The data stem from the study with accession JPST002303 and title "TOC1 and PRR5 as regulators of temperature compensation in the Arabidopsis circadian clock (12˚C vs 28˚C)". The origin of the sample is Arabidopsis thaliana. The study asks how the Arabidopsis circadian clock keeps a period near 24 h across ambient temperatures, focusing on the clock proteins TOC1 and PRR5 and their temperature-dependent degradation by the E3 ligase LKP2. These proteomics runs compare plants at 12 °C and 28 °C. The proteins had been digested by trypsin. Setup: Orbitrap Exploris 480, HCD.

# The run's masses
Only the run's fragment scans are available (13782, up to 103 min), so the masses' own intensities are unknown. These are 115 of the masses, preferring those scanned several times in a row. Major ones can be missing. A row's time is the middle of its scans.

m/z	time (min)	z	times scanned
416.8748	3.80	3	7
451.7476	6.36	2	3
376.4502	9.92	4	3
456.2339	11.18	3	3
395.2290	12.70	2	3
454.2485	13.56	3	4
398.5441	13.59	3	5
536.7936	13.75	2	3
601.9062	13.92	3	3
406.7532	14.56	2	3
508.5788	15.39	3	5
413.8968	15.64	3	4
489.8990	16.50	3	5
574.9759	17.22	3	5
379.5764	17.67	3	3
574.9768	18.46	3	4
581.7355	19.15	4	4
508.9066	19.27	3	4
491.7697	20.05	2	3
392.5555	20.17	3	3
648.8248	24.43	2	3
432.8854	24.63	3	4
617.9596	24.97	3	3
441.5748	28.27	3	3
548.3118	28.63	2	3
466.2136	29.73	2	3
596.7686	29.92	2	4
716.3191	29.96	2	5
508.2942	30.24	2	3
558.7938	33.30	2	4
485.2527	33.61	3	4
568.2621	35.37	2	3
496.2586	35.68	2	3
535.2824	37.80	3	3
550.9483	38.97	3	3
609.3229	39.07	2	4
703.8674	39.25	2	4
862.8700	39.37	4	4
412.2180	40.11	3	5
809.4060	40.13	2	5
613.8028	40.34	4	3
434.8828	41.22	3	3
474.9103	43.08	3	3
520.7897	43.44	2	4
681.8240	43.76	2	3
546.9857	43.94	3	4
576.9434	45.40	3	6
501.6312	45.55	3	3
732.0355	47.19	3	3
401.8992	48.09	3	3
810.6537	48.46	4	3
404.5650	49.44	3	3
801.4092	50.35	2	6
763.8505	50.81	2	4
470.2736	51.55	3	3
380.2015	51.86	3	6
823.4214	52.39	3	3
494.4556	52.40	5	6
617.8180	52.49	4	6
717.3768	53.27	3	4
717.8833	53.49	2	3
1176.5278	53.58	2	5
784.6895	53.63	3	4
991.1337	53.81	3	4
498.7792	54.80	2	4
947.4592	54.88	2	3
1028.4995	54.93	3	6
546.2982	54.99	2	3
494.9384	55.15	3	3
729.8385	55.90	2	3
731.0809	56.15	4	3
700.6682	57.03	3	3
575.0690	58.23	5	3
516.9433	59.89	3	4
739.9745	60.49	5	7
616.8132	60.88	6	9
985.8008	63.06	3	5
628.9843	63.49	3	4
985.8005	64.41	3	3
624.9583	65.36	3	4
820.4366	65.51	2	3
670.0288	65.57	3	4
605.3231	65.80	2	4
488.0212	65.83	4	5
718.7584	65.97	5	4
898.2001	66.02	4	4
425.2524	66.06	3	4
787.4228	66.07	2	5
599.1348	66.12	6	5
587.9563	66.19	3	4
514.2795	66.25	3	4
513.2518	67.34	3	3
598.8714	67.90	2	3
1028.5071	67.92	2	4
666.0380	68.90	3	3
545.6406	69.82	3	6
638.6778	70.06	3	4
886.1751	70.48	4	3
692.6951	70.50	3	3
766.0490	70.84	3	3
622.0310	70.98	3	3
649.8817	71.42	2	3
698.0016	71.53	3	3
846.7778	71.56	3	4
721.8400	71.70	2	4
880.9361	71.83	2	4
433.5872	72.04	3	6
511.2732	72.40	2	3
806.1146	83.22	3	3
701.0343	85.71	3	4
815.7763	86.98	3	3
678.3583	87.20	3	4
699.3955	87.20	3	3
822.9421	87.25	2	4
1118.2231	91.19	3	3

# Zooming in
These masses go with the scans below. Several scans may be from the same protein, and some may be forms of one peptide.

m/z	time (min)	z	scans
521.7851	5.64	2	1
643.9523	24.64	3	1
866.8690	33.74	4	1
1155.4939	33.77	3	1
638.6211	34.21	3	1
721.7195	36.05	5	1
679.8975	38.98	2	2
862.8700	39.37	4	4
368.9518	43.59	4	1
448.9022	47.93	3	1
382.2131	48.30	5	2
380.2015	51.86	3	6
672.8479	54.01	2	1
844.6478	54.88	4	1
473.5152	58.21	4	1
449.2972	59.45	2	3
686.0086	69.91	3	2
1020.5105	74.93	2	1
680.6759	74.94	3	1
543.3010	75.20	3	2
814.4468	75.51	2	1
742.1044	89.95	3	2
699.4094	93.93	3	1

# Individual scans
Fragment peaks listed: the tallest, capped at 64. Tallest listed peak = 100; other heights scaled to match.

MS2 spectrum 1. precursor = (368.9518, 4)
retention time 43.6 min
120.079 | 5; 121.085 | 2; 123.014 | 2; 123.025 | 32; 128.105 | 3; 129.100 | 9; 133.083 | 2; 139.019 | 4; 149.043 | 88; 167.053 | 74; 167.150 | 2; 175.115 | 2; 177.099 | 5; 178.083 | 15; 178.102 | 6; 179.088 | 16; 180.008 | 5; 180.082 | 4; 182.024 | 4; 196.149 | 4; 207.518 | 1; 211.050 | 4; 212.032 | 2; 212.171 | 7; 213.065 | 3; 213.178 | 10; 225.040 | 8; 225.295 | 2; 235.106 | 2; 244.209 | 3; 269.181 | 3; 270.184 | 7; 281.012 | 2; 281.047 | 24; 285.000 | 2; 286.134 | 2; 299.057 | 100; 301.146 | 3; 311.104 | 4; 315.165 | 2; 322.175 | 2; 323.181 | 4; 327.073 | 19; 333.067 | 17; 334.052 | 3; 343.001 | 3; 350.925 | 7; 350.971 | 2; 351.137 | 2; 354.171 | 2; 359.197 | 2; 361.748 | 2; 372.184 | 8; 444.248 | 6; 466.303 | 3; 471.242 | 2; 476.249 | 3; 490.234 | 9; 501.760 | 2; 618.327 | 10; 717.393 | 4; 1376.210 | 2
Labelled peaks: 175.115 (y1 +R), 490.234 (y3 +WE), 618.327 (y4 +K), 717.393 (y5 +V), 359.197 (y5^2), 444.248 (y7^2 +GL), 501.760 (y8^2 +D), 315.165 (b3 +KDA), 372.184 (b4 +G), 471.242 (b5 +V), 354.171 (b4-18), 178.083 (b4-17^2)
First choice: KDAGVDGLVKWER (confidence 90%)
Protein: Two-component response regulator-like APRR5 (APRR5, Q6LA42)

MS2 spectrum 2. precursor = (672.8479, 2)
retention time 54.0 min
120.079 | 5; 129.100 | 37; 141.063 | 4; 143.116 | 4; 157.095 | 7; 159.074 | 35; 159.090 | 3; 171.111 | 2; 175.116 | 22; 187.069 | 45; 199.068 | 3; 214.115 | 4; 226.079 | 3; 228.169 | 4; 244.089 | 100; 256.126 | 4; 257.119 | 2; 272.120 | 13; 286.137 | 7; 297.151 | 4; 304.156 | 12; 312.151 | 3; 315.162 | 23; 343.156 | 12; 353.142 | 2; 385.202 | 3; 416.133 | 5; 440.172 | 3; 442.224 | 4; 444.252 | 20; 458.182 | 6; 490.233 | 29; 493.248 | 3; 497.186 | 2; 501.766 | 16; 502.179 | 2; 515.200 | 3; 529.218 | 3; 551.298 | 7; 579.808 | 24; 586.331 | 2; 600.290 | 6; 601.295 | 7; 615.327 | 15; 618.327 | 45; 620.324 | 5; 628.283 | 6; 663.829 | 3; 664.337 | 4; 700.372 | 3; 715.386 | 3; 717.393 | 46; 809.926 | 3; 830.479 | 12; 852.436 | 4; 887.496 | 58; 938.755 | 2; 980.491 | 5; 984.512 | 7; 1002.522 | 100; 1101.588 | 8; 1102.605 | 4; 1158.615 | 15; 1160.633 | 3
Compared with scan 1, the neutral mass is about 128.10 Da lighter. Shared peaks include that scan's y1, y3, y4, y5, y7^2 and y8^2. Moved by the same mass: scan 1's b3 to 187.069 (b2 here), b4 to 244.089 (b3 here).
Labelled peaks: 175.116 (y1 +R), 304.156 (y2 +E), 490.233 (y3 +W), 618.327 (y4 +K), 717.393 (y5 +V), 830.479 (y6 +L), 887.496 (y7 +G), 444.252 (y7^2), 1002.522 (y8 +D), 501.766 (y8^2), 1101.588 (y9 +V), 551.298 (y9^2), 1158.615 (y10 +G), 579.808 (y10^2), 615.327 (y11^2 +A), 187.069 (b2 +DA), 244.089 (b3 +G), 343.156 (b4 +V), 458.182 (b5 +D), 515.200 (b6 +G), 628.283 (b7 +L), 601.295 (y4-17), 700.372 (y5-17), 984.512 (y8-18), 493.248 (y8-17^2), 226.079 (b3-18), 440.172 (b5-18), 159.074 (a2), 315.162 (a4), 600.290 (a7), 663.829 (prec-18^2), 129.100 (int GV-28), 143.116 (int GL-28), 157.095 (int GV), 171.111 (int GL), 228.169 (int VK), 272.120 (int GVD), 286.137 (int DGL), 385.202 (int VDGL), 159.090 (Imm-W), 664.337 (prec-18^2 iso1)
First choice: DAGVDGLVKWER (confidence 99%)
Protein: Two-component response regulator-like APRR5 (APRR5, Q6LA42)

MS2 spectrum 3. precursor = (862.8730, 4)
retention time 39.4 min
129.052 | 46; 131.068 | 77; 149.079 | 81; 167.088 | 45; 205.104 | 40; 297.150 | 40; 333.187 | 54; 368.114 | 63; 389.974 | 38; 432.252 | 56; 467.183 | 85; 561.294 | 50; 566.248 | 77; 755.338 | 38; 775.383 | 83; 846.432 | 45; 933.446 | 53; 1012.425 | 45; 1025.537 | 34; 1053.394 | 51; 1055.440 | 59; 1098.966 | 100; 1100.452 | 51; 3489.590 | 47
Labelled peaks: 333.187 (y3 +SAR), 432.252 (y4 +V), 561.294 (y5 +E), 775.383 (y7 +DV), 846.432 (y8 +A), 933.446 (y9 +S), 1055.440 (y19^2), 1098.966 (y20^2 +S), 368.114 (b3 +DDH), 467.183 (b4 +V), 566.248 (b5 +V), 1053.394 (b11)
First choice: DDHVVSGNGGDAQSSC[Carbamidomethyl]TRPEMEGESADVEVSAR (confidence 90%)
Protein: Two-component response regulator-like APRR5 (APRR5, Q6LA42)

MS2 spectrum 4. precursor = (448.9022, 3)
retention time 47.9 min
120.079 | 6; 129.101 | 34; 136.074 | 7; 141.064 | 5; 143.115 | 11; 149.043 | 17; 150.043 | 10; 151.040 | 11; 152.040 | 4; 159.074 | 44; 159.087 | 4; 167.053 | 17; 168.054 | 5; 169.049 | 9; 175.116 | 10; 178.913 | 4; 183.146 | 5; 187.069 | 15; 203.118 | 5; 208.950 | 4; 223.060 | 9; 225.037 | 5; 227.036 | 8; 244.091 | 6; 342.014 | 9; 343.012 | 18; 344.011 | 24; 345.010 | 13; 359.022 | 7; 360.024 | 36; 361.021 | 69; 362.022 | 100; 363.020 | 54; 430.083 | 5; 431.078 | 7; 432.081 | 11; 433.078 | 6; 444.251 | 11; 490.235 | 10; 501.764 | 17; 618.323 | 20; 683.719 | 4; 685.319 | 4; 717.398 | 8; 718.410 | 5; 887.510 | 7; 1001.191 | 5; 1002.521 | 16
Same neutral mass as scan 2, at another charge, but 6 min earlier. The peaks in common include that scan's b3, y1, y3, y4, y5, y7^2, y8 and y8^2.
Labelled peaks: 175.116 (y1 +R), 490.235 (y3 +WE), 618.323 (y4 +K), 717.398 (y5 +V), 444.251 (y7^2 +GL), 1002.521 (y8 +D), 501.764 (y8^2), 187.069 (b2 +DA), 244.091 (b3 +G), 159.074 (a2), 159.087 (Imm-W)
First choice: DAGVDGLVKWER (confidence 99%)
Protein: Two-component response regulator-like APRR5 (APRR5, Q6LA42)

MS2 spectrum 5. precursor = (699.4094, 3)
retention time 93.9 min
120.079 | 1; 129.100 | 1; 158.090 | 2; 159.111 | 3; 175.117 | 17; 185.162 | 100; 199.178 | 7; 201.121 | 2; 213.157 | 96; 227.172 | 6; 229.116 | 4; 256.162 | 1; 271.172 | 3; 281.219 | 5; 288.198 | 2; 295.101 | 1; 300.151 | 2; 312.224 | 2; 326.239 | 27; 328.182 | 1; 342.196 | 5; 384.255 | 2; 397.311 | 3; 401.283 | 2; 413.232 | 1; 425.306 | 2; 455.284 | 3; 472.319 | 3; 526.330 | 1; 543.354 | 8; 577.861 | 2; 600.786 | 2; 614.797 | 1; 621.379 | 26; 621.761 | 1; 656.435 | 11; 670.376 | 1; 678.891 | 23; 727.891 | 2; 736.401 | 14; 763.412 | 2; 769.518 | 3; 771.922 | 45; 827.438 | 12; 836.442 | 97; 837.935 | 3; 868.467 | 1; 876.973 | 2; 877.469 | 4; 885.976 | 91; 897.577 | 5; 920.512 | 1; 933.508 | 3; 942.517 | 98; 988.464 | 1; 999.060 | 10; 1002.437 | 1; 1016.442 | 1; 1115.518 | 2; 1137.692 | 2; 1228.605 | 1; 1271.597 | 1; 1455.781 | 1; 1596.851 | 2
Labelled peaks: 175.117 (y1 +R), 288.198 (y2 +L), 401.283 (y3 +L), 472.319 (y4 +A), 543.354 (y5 +A), 656.435 (y6 +I), 769.518 (y7 +I), 897.577 (y8 +Q), 577.861 (y10^2 +TR), 621.379 (y11^2 +S), 678.891 (y12^2 +D), 736.401 (y13^2 +D), 771.922 (y14^2 +A), 836.442 (y15^2 +E), 885.976 (y16^2 +V), 942.517 (y17^2 +L), 999.060 (y18^2 +L), 213.157 (b2 +VL), 326.239 (b3 +L), 425.306 (b4 +V), 158.090 (y1-17), 271.172 (y2-17), 384.255 (y3-17), 526.330 (y5-17), 1137.692 (y10-17), 670.376 (y12-17^2), 727.891 (y13-17^2), 763.412 (y14-17^2), 827.438 (y15-18^2), 876.973 (y16-18^2), 877.469 (y16-17^2), 933.508 (y17-18^2), 185.162 (a2), 397.311 (a4), 199.178 (int LL-28), 201.121 (int VE-28), 227.172 (int LL), 229.116 (int VE), 256.162 (int IAA), 300.151 (int VEA), 342.196 (int LVE), 413.232 (int LVEA)
First choice: VLLVEADDSTRQIIAALLR (confidence 99%)
Protein: Two-component response regulator-like APRR5 (APRR5, Q6LA42)

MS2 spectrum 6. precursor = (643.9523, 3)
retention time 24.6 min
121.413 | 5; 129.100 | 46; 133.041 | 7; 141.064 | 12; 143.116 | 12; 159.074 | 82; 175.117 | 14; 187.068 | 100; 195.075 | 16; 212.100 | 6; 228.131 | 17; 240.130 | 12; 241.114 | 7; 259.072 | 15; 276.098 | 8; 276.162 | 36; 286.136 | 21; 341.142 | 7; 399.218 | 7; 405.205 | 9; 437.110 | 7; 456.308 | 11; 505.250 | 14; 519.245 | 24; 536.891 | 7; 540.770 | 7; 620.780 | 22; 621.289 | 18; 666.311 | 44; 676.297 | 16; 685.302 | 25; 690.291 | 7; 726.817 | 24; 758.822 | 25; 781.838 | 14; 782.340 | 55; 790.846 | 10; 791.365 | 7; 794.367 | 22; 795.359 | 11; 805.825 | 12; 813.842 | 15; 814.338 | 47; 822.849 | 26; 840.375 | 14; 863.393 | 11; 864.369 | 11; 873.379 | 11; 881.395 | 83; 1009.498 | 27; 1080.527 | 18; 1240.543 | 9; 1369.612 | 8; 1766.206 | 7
Labelled peaks: 175.117 (y1 +R), 276.162 (y2 +T), 405.205 (y3 +E), 519.245 (y4 +N), 666.311 (y5 +F), 794.367 (y6 +Q), 881.395 (y7 +S), 1009.498 (y8 +K), 505.250 (y8^2), 1080.527 (y9 +A), 540.770 (y9^2), 1240.543 (y10 +C[Carbamidomethyl]), 620.780 (y10^2), 1369.612 (y11 +E), 685.302 (y11^2), 758.822 (y12^2 +M[Oxidation]), 822.849 (y13^2 +Q), 187.068 (b2 +DA), 286.136 (b3 +V), 863.393 (y7-18), 864.369 (y7-17), 676.297 (y11-18^2), 726.817 (y12-64^2), 790.846 (y13-64^2), 813.842 (y13-18^2), 814.338 (y13-17^2), 159.074 (a2), 228.131 (int VQ), 276.098 (int QM[Oxidation]), 437.110 (int M[Oxidation]EC[Carbamidomethyl]), 133.041 (Imm-C(cam))
First choice: DAVQM[Oxidation]EC[Carbamidomethyl]AKSQFNETR (confidence 99%)
Protein: Two-component response regulator-like APRR5 (APRR5, Q6LA42)

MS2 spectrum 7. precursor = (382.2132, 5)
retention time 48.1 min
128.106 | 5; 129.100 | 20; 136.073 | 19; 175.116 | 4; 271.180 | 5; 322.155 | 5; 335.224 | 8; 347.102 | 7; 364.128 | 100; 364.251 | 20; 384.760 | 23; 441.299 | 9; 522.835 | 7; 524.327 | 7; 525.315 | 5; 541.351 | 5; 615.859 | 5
Labelled peaks: 175.116 (y1 +R), 541.351 (y4 +PLR), 271.180 (y4^2), 335.224 (y5^2 +K), 384.760 (y6^2 +V), 441.299 (y7^2 +L), 522.835 (y8^2 +Y), 615.859 (y10^2 +AD), 524.327 (y4-17), 136.073 (Imm-Y)
First choice: C[Carbamidomethyl]M[Oxidation]LKGAADYLVKPLRR (confidence 90%)
Protein: Two-component response regulator-like APRR5 (APRR5, Q6LA42)

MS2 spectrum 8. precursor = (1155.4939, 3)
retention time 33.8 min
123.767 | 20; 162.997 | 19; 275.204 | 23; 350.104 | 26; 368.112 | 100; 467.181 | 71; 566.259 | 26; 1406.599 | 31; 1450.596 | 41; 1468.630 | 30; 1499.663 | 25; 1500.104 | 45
Labelled peaks: 1406.599 (y27^2), 1499.663 (y29^2 +VS), 467.181 (b4), 566.259 (b5 +V), 350.104 (b3-18)
First choice: DDHVVSGNGGDAQSSC[Carbamidomethyl]TRPEM[Oxidation]EGESADVEVSAR (confidence 60%)
Protein: Two-component response regulator-like APRR5 (APRR5, Q6LA42), if the peptide is right

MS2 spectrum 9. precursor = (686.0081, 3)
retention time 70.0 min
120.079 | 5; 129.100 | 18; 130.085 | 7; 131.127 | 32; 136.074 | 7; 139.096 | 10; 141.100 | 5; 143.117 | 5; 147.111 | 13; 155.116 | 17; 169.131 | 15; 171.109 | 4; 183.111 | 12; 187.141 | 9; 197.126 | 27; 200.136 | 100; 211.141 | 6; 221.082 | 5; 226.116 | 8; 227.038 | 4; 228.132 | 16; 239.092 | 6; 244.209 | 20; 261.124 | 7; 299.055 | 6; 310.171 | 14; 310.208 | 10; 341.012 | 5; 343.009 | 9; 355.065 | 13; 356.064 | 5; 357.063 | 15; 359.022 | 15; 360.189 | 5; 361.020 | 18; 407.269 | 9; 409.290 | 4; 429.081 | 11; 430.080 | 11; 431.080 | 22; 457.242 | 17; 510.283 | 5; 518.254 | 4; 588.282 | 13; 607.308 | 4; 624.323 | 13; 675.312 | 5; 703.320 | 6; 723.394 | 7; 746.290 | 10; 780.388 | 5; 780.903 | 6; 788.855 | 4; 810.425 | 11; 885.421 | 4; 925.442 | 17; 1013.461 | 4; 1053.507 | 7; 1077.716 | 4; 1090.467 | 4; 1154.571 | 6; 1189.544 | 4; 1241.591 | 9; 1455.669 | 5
Labelled peaks: 147.111 (y1 +K), 310.171 (y2 +Y), 510.283 (y4 +TV), 624.323 (y5 +N), 723.394 (y6 +V), 810.425 (y7 +S), 925.442 (y8 +D), 1053.507 (y9 +Q), 1154.571 (y10 +T), 1241.591 (y11 +S), 228.132 (b2 +NI), 129.100 (y1-18), 130.085 (y1-17), 607.308 (y5-17), 518.254 (y9-18^2), 1455.669 (y13-64), 885.421 (b8-17), 200.136 (a2), 310.208 (int IPV), 360.189 (int VIM[Oxidation]), 457.242 (int PVIM[Oxidation]), 588.282 (int PVIM[Oxidation]M), 675.312 (int PVIM[Oxidation]MS), 136.074 (Imm-Y)
First choice: NIPVIM[Oxidation]MSTQDSVNTVYK (confidence 55%); NIPVIMM[Oxidation]STQDSVNTVYK (confidence 40%)
Too few site-determining ions to place the modification firmly.
Protein: Two-component response regulator-like APRR5 (APRR5, Q6LA42)

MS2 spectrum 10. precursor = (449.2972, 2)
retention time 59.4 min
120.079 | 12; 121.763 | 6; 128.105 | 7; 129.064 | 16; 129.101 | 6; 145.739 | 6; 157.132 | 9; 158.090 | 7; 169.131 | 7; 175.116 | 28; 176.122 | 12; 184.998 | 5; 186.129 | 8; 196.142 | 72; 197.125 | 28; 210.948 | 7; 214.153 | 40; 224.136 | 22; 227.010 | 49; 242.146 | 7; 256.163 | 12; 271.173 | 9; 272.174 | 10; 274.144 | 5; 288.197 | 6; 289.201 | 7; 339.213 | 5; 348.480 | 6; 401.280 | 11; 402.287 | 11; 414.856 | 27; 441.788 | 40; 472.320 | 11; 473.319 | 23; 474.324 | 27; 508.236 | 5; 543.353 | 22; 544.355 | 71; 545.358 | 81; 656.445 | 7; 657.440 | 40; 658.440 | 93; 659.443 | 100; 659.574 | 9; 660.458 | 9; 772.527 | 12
Against scan 5, this peptide measures about 1198.63 Da lighter. Shared peaks include that scan's y1, y2, y3, y4, y5 and y6.
Labelled peaks: 175.116 (y1 +R), 288.197 (y2 +L), 401.280 (y3 +L), 472.320 (y4 +A), 543.353 (y5 +A), 656.445 (y6 +I), 242.146 (b2 +QI), 158.090 (y1-17), 271.173 (y2-17), 224.136 (b2-18), 214.153 (a2)
First choice: QIIAALLR (confidence 99%)
Protein: Two-component response regulator-like APRR5 (APRR5, Q6LA42)

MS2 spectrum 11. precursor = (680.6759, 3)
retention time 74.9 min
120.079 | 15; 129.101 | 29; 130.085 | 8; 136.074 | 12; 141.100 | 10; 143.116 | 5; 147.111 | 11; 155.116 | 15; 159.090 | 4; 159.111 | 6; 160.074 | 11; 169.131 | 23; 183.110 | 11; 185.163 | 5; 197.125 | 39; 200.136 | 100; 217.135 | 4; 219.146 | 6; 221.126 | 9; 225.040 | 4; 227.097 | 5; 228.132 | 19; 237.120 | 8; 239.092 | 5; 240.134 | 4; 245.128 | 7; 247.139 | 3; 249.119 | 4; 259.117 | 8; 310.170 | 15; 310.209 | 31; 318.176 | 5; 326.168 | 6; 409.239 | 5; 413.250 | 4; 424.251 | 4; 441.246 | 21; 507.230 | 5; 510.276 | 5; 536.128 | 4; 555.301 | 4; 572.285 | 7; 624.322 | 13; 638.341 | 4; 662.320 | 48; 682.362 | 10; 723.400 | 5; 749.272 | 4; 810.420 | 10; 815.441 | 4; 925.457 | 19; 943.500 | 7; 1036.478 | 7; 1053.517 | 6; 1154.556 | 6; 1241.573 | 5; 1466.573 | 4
Labelled peaks: 147.111 (y1 +K), 310.170 (y2 +Y), 409.239 (y3 +V), 624.322 (y5 +NT), 723.400 (y6 +V), 810.420 (y7 +S), 925.457 (y8 +D), 1053.517 (y9 +Q), 1154.556 (y10 +T), 1241.573 (y11 +S), 228.132 (b2 +NI), 424.251 (b4 +PV), 129.101 (y1-18), 130.085 (y1-17), 247.139 (y4-17^2), 1036.478 (y9-17), 200.136 (a2), 310.209 (int IPV), 441.246 (int PVIM), 572.285 (int PVIMM), 136.074 (Imm-Y)
First choice: NIPVIMMSTQDSVNTVYK (confidence 99%)
Protein: Two-component response regulator-like APRR5 (APRR5, Q6LA42)

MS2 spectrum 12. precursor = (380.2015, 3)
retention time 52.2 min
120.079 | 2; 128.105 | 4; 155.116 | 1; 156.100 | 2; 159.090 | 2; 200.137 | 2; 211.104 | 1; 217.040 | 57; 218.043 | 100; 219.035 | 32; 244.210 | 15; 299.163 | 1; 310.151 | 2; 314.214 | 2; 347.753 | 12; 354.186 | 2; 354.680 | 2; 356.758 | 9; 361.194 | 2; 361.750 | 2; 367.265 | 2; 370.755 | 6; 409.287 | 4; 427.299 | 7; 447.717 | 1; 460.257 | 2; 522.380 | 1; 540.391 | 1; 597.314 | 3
Labelled peaks: 361.194 (y2 +WR), 597.314 (y4 +HV), 299.163 (y4^2), 354.680 (y5-17^2), 447.717 (y6-17^2), 211.104 (b2-17), 200.137 (a2), 159.090 (Imm-W)
First choice: NLWQHVWR (confidence 90%)
Protein: Two-component response regulator-like APRR5 (APRR5, Q6LA42) (or a close relative)

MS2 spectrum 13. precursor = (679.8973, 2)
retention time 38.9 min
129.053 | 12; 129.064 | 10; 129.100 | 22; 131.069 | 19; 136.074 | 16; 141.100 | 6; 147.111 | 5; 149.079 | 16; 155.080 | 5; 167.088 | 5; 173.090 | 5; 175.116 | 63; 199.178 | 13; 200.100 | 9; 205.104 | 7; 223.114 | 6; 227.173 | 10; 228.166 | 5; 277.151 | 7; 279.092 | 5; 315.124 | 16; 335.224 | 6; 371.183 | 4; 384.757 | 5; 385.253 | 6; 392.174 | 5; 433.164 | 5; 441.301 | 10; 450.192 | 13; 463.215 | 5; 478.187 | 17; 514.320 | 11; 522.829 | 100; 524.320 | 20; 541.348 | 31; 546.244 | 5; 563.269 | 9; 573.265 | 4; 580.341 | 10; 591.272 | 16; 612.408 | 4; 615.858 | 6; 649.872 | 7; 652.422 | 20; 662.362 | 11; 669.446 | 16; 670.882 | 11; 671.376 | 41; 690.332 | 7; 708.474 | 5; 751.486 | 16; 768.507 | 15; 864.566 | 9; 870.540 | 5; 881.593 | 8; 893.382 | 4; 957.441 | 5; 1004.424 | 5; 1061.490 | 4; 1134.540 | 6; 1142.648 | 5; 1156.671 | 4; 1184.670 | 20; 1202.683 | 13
Relative to scan 7, the neutral mass is about 548.25 Da lighter. Recurring here: scan 7's y1, y4, y6^2, y7^2, y8^2 and y10^2.
Labelled peaks: 175.116 (y1 +R), 541.348 (y4 +PLR), 669.446 (y5 +K), 768.507 (y6 +V), 384.757 (y6^2), 881.593 (y7 +L), 441.301 (y7^2), 522.829 (y8^2 +Y), 580.341 (y9^2 +D), 615.858 (y10^2 +A), 129.064 (b2 +GA), 200.100 (b3 +A), 315.124 (b4 +D), 478.187 (b5 +Y), 591.272 (b6 +L), 690.332 (b7 +V), 1184.670 (b11), 524.320 (y4-17), 652.422 (y5-17), 751.486 (y6-17), 864.566 (y7-17), 514.320 (y8-17^2), 1142.648 (y9-17), 573.265 (b6-18), 450.192 (a5), 1156.671 (a11), 670.882 (prec-18^2), 671.376 (prec-17^2), 228.166 (int VK), 277.151 (int YL), 279.092 (int DY), 392.174 (int DYL), 463.215 (int ADYL), 136.074 (Imm-Y)
First choice: GAADYLVKPLRR (confidence 99%)
Protein: Two-component response regulator-like APRR5 (APRR5, Q6LA42)

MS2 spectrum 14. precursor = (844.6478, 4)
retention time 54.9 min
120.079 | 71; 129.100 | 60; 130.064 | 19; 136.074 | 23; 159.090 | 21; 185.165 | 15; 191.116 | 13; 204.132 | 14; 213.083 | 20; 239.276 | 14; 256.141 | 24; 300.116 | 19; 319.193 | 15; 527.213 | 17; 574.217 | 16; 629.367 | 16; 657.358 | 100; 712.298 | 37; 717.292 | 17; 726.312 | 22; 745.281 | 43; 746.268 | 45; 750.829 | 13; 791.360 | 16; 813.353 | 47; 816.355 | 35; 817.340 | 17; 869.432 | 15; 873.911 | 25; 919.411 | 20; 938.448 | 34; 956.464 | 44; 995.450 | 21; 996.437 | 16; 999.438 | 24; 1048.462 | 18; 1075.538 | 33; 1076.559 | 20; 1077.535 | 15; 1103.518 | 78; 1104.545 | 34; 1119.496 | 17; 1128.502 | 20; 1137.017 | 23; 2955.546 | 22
Labelled peaks: 204.132 (y2 +GK), 791.360 (y8), 919.411 (y10 +GA), 1048.462 (y11 +E), 1119.496 (y12 +A), 873.911 (y18^2), 938.448 (y19^2 +E), 995.450 (y20^2 +N), 1137.017 (y22^2 +PW), 657.358 (b6), 869.432 (b8 +PD), 956.464 (b9 +S), 1103.518 (b10 +F), 129.100 (y1-18), 1128.502 (y22-17^2), 629.367 (a6), 1075.538 (a10), 300.116 (int PDS), 120.079 (Imm-F), 159.090 (Imm-W)
First choice: RQTSLAPDSFPWNESVGQQKAEGASANNSNGK (confidence 90%)
Protein: Two-component response regulator-like APRR5 (APRR5, Q6LA42)

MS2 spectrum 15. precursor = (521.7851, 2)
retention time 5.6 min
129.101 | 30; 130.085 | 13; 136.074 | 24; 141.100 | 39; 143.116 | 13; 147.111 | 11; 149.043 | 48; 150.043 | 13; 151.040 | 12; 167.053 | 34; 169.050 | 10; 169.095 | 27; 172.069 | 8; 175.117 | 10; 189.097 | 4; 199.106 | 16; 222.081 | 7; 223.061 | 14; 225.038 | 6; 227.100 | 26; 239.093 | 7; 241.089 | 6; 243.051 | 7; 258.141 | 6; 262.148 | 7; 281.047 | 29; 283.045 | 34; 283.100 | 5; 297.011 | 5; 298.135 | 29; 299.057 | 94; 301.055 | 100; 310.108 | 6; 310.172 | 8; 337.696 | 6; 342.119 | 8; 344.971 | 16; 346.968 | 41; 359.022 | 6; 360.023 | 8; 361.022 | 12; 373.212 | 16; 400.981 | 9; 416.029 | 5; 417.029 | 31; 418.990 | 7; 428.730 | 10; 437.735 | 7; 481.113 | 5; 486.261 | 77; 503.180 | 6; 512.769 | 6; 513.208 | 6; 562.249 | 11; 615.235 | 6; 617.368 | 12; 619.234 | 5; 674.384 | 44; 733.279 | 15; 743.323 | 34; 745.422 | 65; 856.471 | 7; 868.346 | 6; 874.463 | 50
Labelled peaks: 175.117 (y1 +R), 262.148 (y2 +S), 617.368 (y6), 674.384 (y7 +G), 337.696 (y7^2), 745.422 (y8 +A), 373.212 (y8^2), 874.463 (y9 +E), 437.735 (y9^2), 486.261 (y10^2 +P), 169.095 (b2 +AP), 298.135 (b3 +E), 428.730 (y9-18^2), 141.100 (a2), 512.769 (prec-18^2), 172.069 (int GGG)
First choice: APEAGGGKLSR (confidence 99%)
Protein: Two-component response regulator-like APRR5 (APRR5, Q6LA42)

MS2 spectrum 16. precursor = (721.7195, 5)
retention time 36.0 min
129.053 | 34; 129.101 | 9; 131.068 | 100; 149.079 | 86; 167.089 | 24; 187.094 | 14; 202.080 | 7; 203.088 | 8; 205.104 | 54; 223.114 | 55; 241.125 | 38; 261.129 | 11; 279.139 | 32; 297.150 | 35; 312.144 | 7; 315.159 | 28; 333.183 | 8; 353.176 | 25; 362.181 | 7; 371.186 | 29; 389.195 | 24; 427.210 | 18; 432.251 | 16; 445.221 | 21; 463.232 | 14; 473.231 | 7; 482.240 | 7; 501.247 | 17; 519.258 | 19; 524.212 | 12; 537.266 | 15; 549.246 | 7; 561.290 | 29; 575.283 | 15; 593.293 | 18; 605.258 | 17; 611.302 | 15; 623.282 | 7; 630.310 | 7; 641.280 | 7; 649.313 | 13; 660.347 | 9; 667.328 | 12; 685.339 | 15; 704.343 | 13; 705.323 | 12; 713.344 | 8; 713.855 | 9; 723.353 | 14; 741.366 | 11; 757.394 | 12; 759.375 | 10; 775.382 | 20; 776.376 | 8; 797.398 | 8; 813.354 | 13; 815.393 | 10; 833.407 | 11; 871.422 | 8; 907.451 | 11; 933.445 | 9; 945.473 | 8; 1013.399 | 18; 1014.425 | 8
Compared with scan 3, the neutral mass is about 156.10 Da heavier. Recurring here: scan 3's y3, y4, y5, y7 and y9. Moved by the same mass: that scan's b3 to 524.212 (b4 here), b4 to 623.282 (b5 here).
Labelled peaks: 333.183 (y3 +SAR), 432.251 (y4 +V), 561.290 (y5 +E), 775.382 (y7 +DV), 933.445 (y9 +SA), 524.212 (b4), 623.282 (b5 +V), 312.144 (b5^2), 605.258 (b12^2), 704.343 (b6-18), 705.323 (b6-17)
First choice: RDDHVVSGNGGDAQSSC[Carbamidomethyl]TRPEMEGESADVEVSAR (confidence 60%)
Protein: Two-component response regulator-like APRR5 (APRR5, Q6LA42), if the peptide is right

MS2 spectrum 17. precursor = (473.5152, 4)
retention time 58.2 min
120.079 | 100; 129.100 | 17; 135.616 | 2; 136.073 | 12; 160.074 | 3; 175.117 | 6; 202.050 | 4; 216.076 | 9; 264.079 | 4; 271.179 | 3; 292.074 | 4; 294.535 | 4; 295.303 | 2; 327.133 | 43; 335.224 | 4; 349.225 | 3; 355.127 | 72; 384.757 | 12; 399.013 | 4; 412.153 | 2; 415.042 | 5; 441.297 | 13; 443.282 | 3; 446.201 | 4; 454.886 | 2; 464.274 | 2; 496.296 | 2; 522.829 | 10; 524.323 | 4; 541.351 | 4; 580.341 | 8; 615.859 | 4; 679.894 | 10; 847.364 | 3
Compared with scan 7, the neutral mass is about 16.00 Da lighter. Shared peaks include scan 7's y1, y4, y4^2, y5^2, y6^2, y7^2, y8^2 and y10^2.
Labelled peaks: 175.117 (y1 +R), 541.351 (y4 +PLR), 271.179 (y4^2), 335.224 (y5^2 +K), 384.757 (y6^2 +V), 441.297 (y7^2 +L), 294.535 (y7^3), 522.829 (y8^2 +Y), 580.341 (y9^2 +D), 615.859 (y10^2 +A), 679.894 (y12^2 +GA), 496.296 (y13^3 +K), 292.074 (b2 +C[Carbamidomethyl]M), 847.364 (b8), 524.323 (y4-17), 264.079 (a2), 136.073 (Imm-Y)
First choice: C[Carbamidomethyl]MLKGAADYLVKPLRR (confidence 99%)
Protein: Two-component response regulator-like APRR5 (APRR5, Q6LA42)

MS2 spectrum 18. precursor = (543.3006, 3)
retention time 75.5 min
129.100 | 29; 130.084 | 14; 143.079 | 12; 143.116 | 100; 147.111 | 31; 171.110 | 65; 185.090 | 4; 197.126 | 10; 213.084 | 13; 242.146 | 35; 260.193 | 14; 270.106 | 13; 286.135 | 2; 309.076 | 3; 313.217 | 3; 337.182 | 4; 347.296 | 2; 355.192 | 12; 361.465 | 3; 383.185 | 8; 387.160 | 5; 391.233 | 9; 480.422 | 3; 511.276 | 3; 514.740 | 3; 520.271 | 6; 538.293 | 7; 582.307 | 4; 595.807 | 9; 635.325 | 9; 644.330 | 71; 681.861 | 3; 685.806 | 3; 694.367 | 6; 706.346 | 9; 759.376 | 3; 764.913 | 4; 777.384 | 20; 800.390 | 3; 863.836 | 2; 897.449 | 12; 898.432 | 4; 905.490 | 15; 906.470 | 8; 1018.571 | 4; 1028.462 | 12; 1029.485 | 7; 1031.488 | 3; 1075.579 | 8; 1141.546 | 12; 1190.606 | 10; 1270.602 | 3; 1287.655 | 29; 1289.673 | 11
Labelled peaks: 147.111 (y1 +K), 260.193 (y2 +L), 391.233 (y3 +M), 520.271 (y4 +E), 706.346 (y5 +W), 777.384 (y6 +A), 1018.571 (y8 +LK), 1075.579 (y9 +G), 538.293 (y9^2), 1190.606 (y10 +D), 595.807 (y10^2), 1287.655 (y11 +P), 644.330 (y11^2), 171.110 (b2 +VA), 242.146 (b3 +A), 129.100 (y1-18), 130.084 (y1-17), 759.376 (y6-18), 635.325 (y11-18^2), 143.116 (a2), 143.079 (int AA), 185.090 (int PD-28), 197.126 (int VP), 213.084 (int PD), 270.106 (int PDG), 286.135 (int DGL), 313.217 (int LKA), 383.185 (int AVPD), 387.160 (int AWE), 511.276 (int PDGLK)
First choice: VAAVPDGLKAWEMLK (confidence 99%)
Protein: Two-component response regulator-like APRR5 (APRR5, Q6LA42)

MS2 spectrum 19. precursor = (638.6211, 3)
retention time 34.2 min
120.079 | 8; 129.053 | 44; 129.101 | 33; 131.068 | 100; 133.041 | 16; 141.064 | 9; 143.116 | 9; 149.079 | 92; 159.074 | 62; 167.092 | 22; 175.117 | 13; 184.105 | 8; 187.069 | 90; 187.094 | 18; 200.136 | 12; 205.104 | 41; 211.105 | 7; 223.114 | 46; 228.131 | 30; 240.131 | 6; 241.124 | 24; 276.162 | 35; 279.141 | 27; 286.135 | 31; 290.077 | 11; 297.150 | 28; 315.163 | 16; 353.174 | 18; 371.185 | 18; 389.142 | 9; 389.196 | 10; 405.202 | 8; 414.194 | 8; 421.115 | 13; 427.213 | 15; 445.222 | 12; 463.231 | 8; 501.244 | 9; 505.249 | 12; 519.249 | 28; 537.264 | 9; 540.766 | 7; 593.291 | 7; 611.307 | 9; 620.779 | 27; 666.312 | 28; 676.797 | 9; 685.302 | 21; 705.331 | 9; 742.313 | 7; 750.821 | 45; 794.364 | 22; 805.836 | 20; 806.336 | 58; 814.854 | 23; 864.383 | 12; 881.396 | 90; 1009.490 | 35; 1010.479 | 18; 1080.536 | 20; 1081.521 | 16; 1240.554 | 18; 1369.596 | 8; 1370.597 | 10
Against scan 6, the neutral mass is about 15.99 Da lighter. Recurring here: that scan's y8, y8^2, y9, y9^2, y10, y10^2, y11 and y11^2. Moved by the same mass, divided by the ion's charge: scan 6's y12^2 to 750.821, y13^2 to 814.854.
Labelled peaks: 175.117 (y1 +R), 276.162 (y2 +T), 405.202 (y3 +E), 519.249 (y4 +N), 666.312 (y5 +F), 794.364 (y6 +Q), 881.396 (y7 +S), 1009.490 (y8 +K), 505.249 (y8^2), 1080.536 (y9 +A), 540.766 (y9^2), 1240.554 (y10 +C[Carbamidomethyl]), 620.779 (y10^2), 1369.596 (y11 +E), 685.302 (y11^2), 750.821 (y12^2 +M), 814.854 (y13^2 +Q), 864.383 (y14^2 +V), 187.069 (b2 +DA), 286.135 (b3 +V), 414.194 (b4 +Q), 676.797 (y11-17^2), 742.313 (y12-17^2), 805.836 (y13-18^2), 806.336 (y13-17^2), 159.074 (a2), 200.136 (int AK), 228.131 (int VQ), 290.077 (int EC[Carbamidomethyl]), 389.142 (int QME), 421.115 (int MEC[Carbamidomethyl]), 120.079 (Imm-F), 133.041 (Imm-C(cam)), 1370.597 (y11 iso1)
First choice: DAVQMEC[Carbamidomethyl]AKSQFNETR (confidence 99%)
Protein: Two-component response regulator-like APRR5 (APRR5, Q6LA42)

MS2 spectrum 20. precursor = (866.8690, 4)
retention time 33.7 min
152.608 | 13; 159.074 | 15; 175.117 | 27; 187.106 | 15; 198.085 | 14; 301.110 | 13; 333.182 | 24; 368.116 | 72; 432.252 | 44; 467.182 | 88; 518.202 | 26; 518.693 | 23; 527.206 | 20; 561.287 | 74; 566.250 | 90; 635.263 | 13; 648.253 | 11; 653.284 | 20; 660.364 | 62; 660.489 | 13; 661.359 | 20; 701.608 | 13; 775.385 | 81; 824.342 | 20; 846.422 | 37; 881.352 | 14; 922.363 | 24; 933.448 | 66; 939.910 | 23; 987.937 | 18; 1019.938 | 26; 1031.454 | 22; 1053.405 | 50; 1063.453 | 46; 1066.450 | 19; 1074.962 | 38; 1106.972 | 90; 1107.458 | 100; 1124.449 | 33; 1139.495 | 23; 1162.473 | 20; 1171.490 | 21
Compared with scan 3, this peptide measures about 15.98 Da heavier. Recurring here: that scan's b5, b11, y3, y4, y5, y7, y8 and y9. Shifted by that mass, divided by the ion's charge: that scan's y19^2 to 1063.453, y20^2 to 1106.972.
Labelled peaks: 175.117 (y1 +R), 333.182 (y3 +SA), 432.252 (y4 +V), 561.287 (y5 +E), 660.364 (y6 +V), 775.385 (y7 +D), 846.422 (y8 +A), 933.448 (y9 +S), 939.910 (y17^2), 1019.938 (y18^2 +C[Carbamidomethyl]), 1063.453 (y19^2 +S), 1106.972 (y20^2 +S), 368.116 (b3 +DDH), 467.182 (b4 +V), 566.250 (b5 +V), 653.284 (b6 +S), 824.342 (b8 +GN), 881.352 (b9 +G), 1053.405 (b11 +GD), 527.206 (b11^2), 1124.449 (b12 +A), 922.363 (b18^2), 987.937 (y18-64^2), 1031.454 (y19-64^2), 1074.962 (y20-64^2), 1162.473 (y21-17^2), 635.263 (b6-18), 518.202 (b11-18^2), 518.693 (b11-17^2), 159.074 (int SA), 187.106 (int VS), 301.110 (int GGDA)
First choice: DDHVVSGNGGDAQSSC[Carbamidomethyl]TRPEM[Oxidation]EGESADVEVSAR (confidence 99%)
Protein: Two-component response regulator-like APRR5 (APRR5, Q6LA42)

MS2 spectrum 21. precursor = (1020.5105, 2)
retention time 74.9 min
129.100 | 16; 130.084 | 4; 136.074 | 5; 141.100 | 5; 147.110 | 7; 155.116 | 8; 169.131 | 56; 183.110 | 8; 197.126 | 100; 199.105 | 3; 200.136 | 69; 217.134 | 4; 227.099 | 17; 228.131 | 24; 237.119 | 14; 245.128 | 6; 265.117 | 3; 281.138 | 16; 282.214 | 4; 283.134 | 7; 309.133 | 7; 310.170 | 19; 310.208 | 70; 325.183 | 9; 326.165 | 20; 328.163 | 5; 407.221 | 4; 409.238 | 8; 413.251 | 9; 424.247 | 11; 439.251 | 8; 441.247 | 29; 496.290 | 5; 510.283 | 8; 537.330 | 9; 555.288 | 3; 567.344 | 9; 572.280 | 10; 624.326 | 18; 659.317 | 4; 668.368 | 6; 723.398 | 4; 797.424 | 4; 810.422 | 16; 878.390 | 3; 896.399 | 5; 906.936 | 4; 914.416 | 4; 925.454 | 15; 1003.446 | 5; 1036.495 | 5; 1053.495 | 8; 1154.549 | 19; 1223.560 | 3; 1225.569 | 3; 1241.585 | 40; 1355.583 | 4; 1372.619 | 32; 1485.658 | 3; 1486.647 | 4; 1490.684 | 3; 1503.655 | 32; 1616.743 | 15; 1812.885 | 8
The same neutral mass as scan 11, at another charge and at about the same time. The peaks in common include scan 11's y3, y5, y6, y7, y8, y9, y10 and y11.
Labelled peaks: 147.110 (y1 +K), 310.170 (y2 +Y), 409.238 (y3 +V), 510.283 (y4 +T), 624.326 (y5 +N), 723.398 (y6 +V), 810.422 (y7 +S), 925.454 (y8 +D), 1053.495 (y9 +Q), 1154.549 (y10 +T), 1241.585 (y11 +S), 1372.619 (y12 +M), 1503.655 (y13 +M), 1616.743 (y14 +I), 906.936 (y16^2 +PV), 228.131 (b2 +NI), 325.183 (b3 +P), 424.247 (b4 +V), 537.330 (b5 +I), 668.368 (b6 +M), 129.100 (y1-18), 130.084 (y1-17), 1223.560 (y11-18), 1355.583 (y12-17), 1485.658 (y13-18), 1486.647 (y13-17), 407.221 (b4-17), 200.136 (a2), 169.131 (int PV-28), 197.126 (int PV), 217.134 (int IM-28), 245.128 (int IM), 310.208 (int IPV), 441.247 (int PVIM), 659.317 (int PVIMMS), 136.074 (Imm-Y)
First choice: NIPVIMMSTQDSVNTVYK (confidence 99%)
Protein: Two-component response regulator-like APRR5 (APRR5, Q6LA42)

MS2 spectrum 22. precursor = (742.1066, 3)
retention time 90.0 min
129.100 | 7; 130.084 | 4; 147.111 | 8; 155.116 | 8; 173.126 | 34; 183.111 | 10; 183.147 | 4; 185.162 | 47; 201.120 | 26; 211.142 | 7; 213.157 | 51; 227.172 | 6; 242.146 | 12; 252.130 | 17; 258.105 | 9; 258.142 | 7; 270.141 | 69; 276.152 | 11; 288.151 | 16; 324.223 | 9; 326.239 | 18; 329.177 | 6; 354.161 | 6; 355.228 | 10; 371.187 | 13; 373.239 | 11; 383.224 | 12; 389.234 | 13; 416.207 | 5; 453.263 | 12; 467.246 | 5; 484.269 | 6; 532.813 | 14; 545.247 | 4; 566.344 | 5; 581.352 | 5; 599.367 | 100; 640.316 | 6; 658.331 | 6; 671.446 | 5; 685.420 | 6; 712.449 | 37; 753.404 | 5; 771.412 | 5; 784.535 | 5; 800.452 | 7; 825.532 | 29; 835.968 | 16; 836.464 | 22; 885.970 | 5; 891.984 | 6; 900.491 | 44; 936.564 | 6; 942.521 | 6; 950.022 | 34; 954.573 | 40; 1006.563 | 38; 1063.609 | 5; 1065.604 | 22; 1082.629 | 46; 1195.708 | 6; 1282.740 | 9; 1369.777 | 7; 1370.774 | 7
Relative to scan 5, the neutral mass is about 128.09 Da heavier. Shared peaks include scan 5's b2 and b3. Shifted by that mass, divided by the ion's charge: that scan's y5 to 671.446 (y6 here), y6 to 784.535 (y7 here), y11^2 to 685.420 (y12^2 here), y13^2 to 800.452 (y14^2 here), y14^2 to 835.968 (y15^2 here).
Labelled peaks: 147.111 (y1 +K), 671.446 (y6), 784.535 (y7 +I), 685.420 (y12^2), 800.452 (y14^2 +DD), 835.968 (y15^2 +A), 900.491 (y16^2 +E), 950.022 (y17^2 +V), 1006.563 (y18^2 +L), 213.157 (b2 +VL), 326.239 (b3 +L), 129.100 (y1-18), 130.084 (y1-17), 891.984 (y16-17^2), 185.162 (a2), 355.228 (int QII), 836.464 (y15^2 iso1)
First choice: VLLVEADDSTRQIIAALLRK (confidence 90%)
Protein: Two-component response regulator-like APRR5 (APRR5, Q6LA42)

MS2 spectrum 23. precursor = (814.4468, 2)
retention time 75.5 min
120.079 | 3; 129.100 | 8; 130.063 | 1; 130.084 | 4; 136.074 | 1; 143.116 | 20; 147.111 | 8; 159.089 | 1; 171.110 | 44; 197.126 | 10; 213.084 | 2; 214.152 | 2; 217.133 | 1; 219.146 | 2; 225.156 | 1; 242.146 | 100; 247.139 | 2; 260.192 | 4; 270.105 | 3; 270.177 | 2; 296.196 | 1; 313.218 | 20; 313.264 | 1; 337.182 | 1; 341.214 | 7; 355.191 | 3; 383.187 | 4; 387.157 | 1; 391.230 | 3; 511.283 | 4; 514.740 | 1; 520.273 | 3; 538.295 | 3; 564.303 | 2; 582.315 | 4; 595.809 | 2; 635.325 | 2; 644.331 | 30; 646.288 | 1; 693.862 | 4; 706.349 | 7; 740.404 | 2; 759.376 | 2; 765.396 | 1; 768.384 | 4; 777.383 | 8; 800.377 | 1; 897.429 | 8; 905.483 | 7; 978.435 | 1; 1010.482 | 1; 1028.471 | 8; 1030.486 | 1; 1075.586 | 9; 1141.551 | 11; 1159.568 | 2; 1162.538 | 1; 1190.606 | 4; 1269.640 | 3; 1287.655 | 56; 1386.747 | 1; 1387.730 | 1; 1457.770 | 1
The same neutral mass as scan 18, in a different charge state and at about the same time. The peaks in common include that scan's y5, y6, y9, y9^2, y10, y10^2, y11 and y11^2.
Labelled peaks: 147.111 (y1 +K), 260.192 (y2 +L), 391.230 (y3 +M), 520.273 (y4 +E), 706.349 (y5 +W), 777.383 (y6 +A), 905.483 (y7 +K), 1075.586 (y9 +GL), 538.295 (y9^2), 1190.606 (y10 +D), 595.809 (y10^2), 1287.655 (y11 +P), 644.331 (y11^2), 693.862 (y12^2 +V), 1457.770 (y13 +A), 171.110 (b2 +VA), 242.146 (b3 +A), 341.214 (b4 +V), 129.100 (y1-18), 130.084 (y1-17), 759.376 (y6-18), 1269.640 (y11-18), 635.325 (y11-18^2), 143.116 (a2), 214.152 (a3), 313.218 (a4), 197.126 (int VP), 213.084 (int PD), 270.105 (int PDG), 383.187 (int AVPD), 511.283 (int PDGLK), 582.315 (int PDGLKA), 159.089 (Imm-W)
First choice: VAAVPDGLKAWEMLK (confidence 99%)
Protein: Two-component response regulator-like APRR5 (APRR5, Q6LA42)

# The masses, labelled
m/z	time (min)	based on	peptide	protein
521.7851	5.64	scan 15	APEAGGGKLSR	APRR5
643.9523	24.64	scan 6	DAVQM[Oxidation]EC[Carbamidomethyl]AKSQFNETR	APRR5
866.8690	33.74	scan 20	DDHVVSGNGGDAQSSC[Carbamidomethyl]TRPEM[Oxidation]EGESADVEVSAR	APRR5
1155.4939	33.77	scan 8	DDHVVSGNGGDAQSSC[Carbamidomethyl]TRPEM[Oxidation]EGESADVEVSAR (uncertain)	APRR5, if the peptide is right
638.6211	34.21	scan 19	DAVQMEC[Carbamidomethyl]AKSQFNETR	APRR5
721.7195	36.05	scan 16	RDDHVVSGNGGDAQSSC[Carbamidomethyl]TRPEMEGESADVEVSAR (uncertain)	APRR5, if the peptide is right
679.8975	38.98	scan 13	GAADYLVKPLRR	APRR5
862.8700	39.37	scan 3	DDHVVSGNGGDAQSSC[Carbamidomethyl]TRPEMEGESADVEVSAR	APRR5
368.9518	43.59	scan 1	KDAGVDGLVKWER	APRR5
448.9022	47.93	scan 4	DAGVDGLVKWER	APRR5
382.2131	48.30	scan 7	C[Carbamidomethyl]M[Oxidation]LKGAADYLVKPLRR	APRR5
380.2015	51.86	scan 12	NLWQHVWR	APRR5 (or a close relative)
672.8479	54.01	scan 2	DAGVDGLVKWER	APRR5
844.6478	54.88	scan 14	RQTSLAPDSFPWNESVGQQKAEGASANNSNGK	APRR5
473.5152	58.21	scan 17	C[Carbamidomethyl]MLKGAADYLVKPLRR	APRR5
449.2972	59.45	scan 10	QIIAALLR	APRR5
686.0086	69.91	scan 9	NIPVIM[Oxidation]MSTQDSVNTVYK (site uncertain)	APRR5
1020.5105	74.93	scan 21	NIPVIMMSTQDSVNTVYK	APRR5
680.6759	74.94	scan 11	NIPVIMMSTQDSVNTVYK	APRR5
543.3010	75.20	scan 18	VAAVPDGLKAWEMLK	APRR5
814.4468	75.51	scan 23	VAAVPDGLKAWEMLK	APRR5
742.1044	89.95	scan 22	VLLVEADDSTRQIIAALLRK	APRR5
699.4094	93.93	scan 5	VLLVEADDSTRQIIAALLR	APRR5

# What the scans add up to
- Scans 1, 2, 3, 4, 5, 6, 7, 9, 10, 11, 12, 13, 14, 15, 17, 18, 19, 20, 21, 22 and 23: 14 peptides of Two-component response regulator-like APRR5 (APRR5, Q6LA42). These scans cover residues 15-25, 31-43, 52-71, 76-90, 125-158, 163-202 and 204-252 of its 558 residues. 1 of the peptides could also come from a close relative. Scans 8 and 16 may belong here too.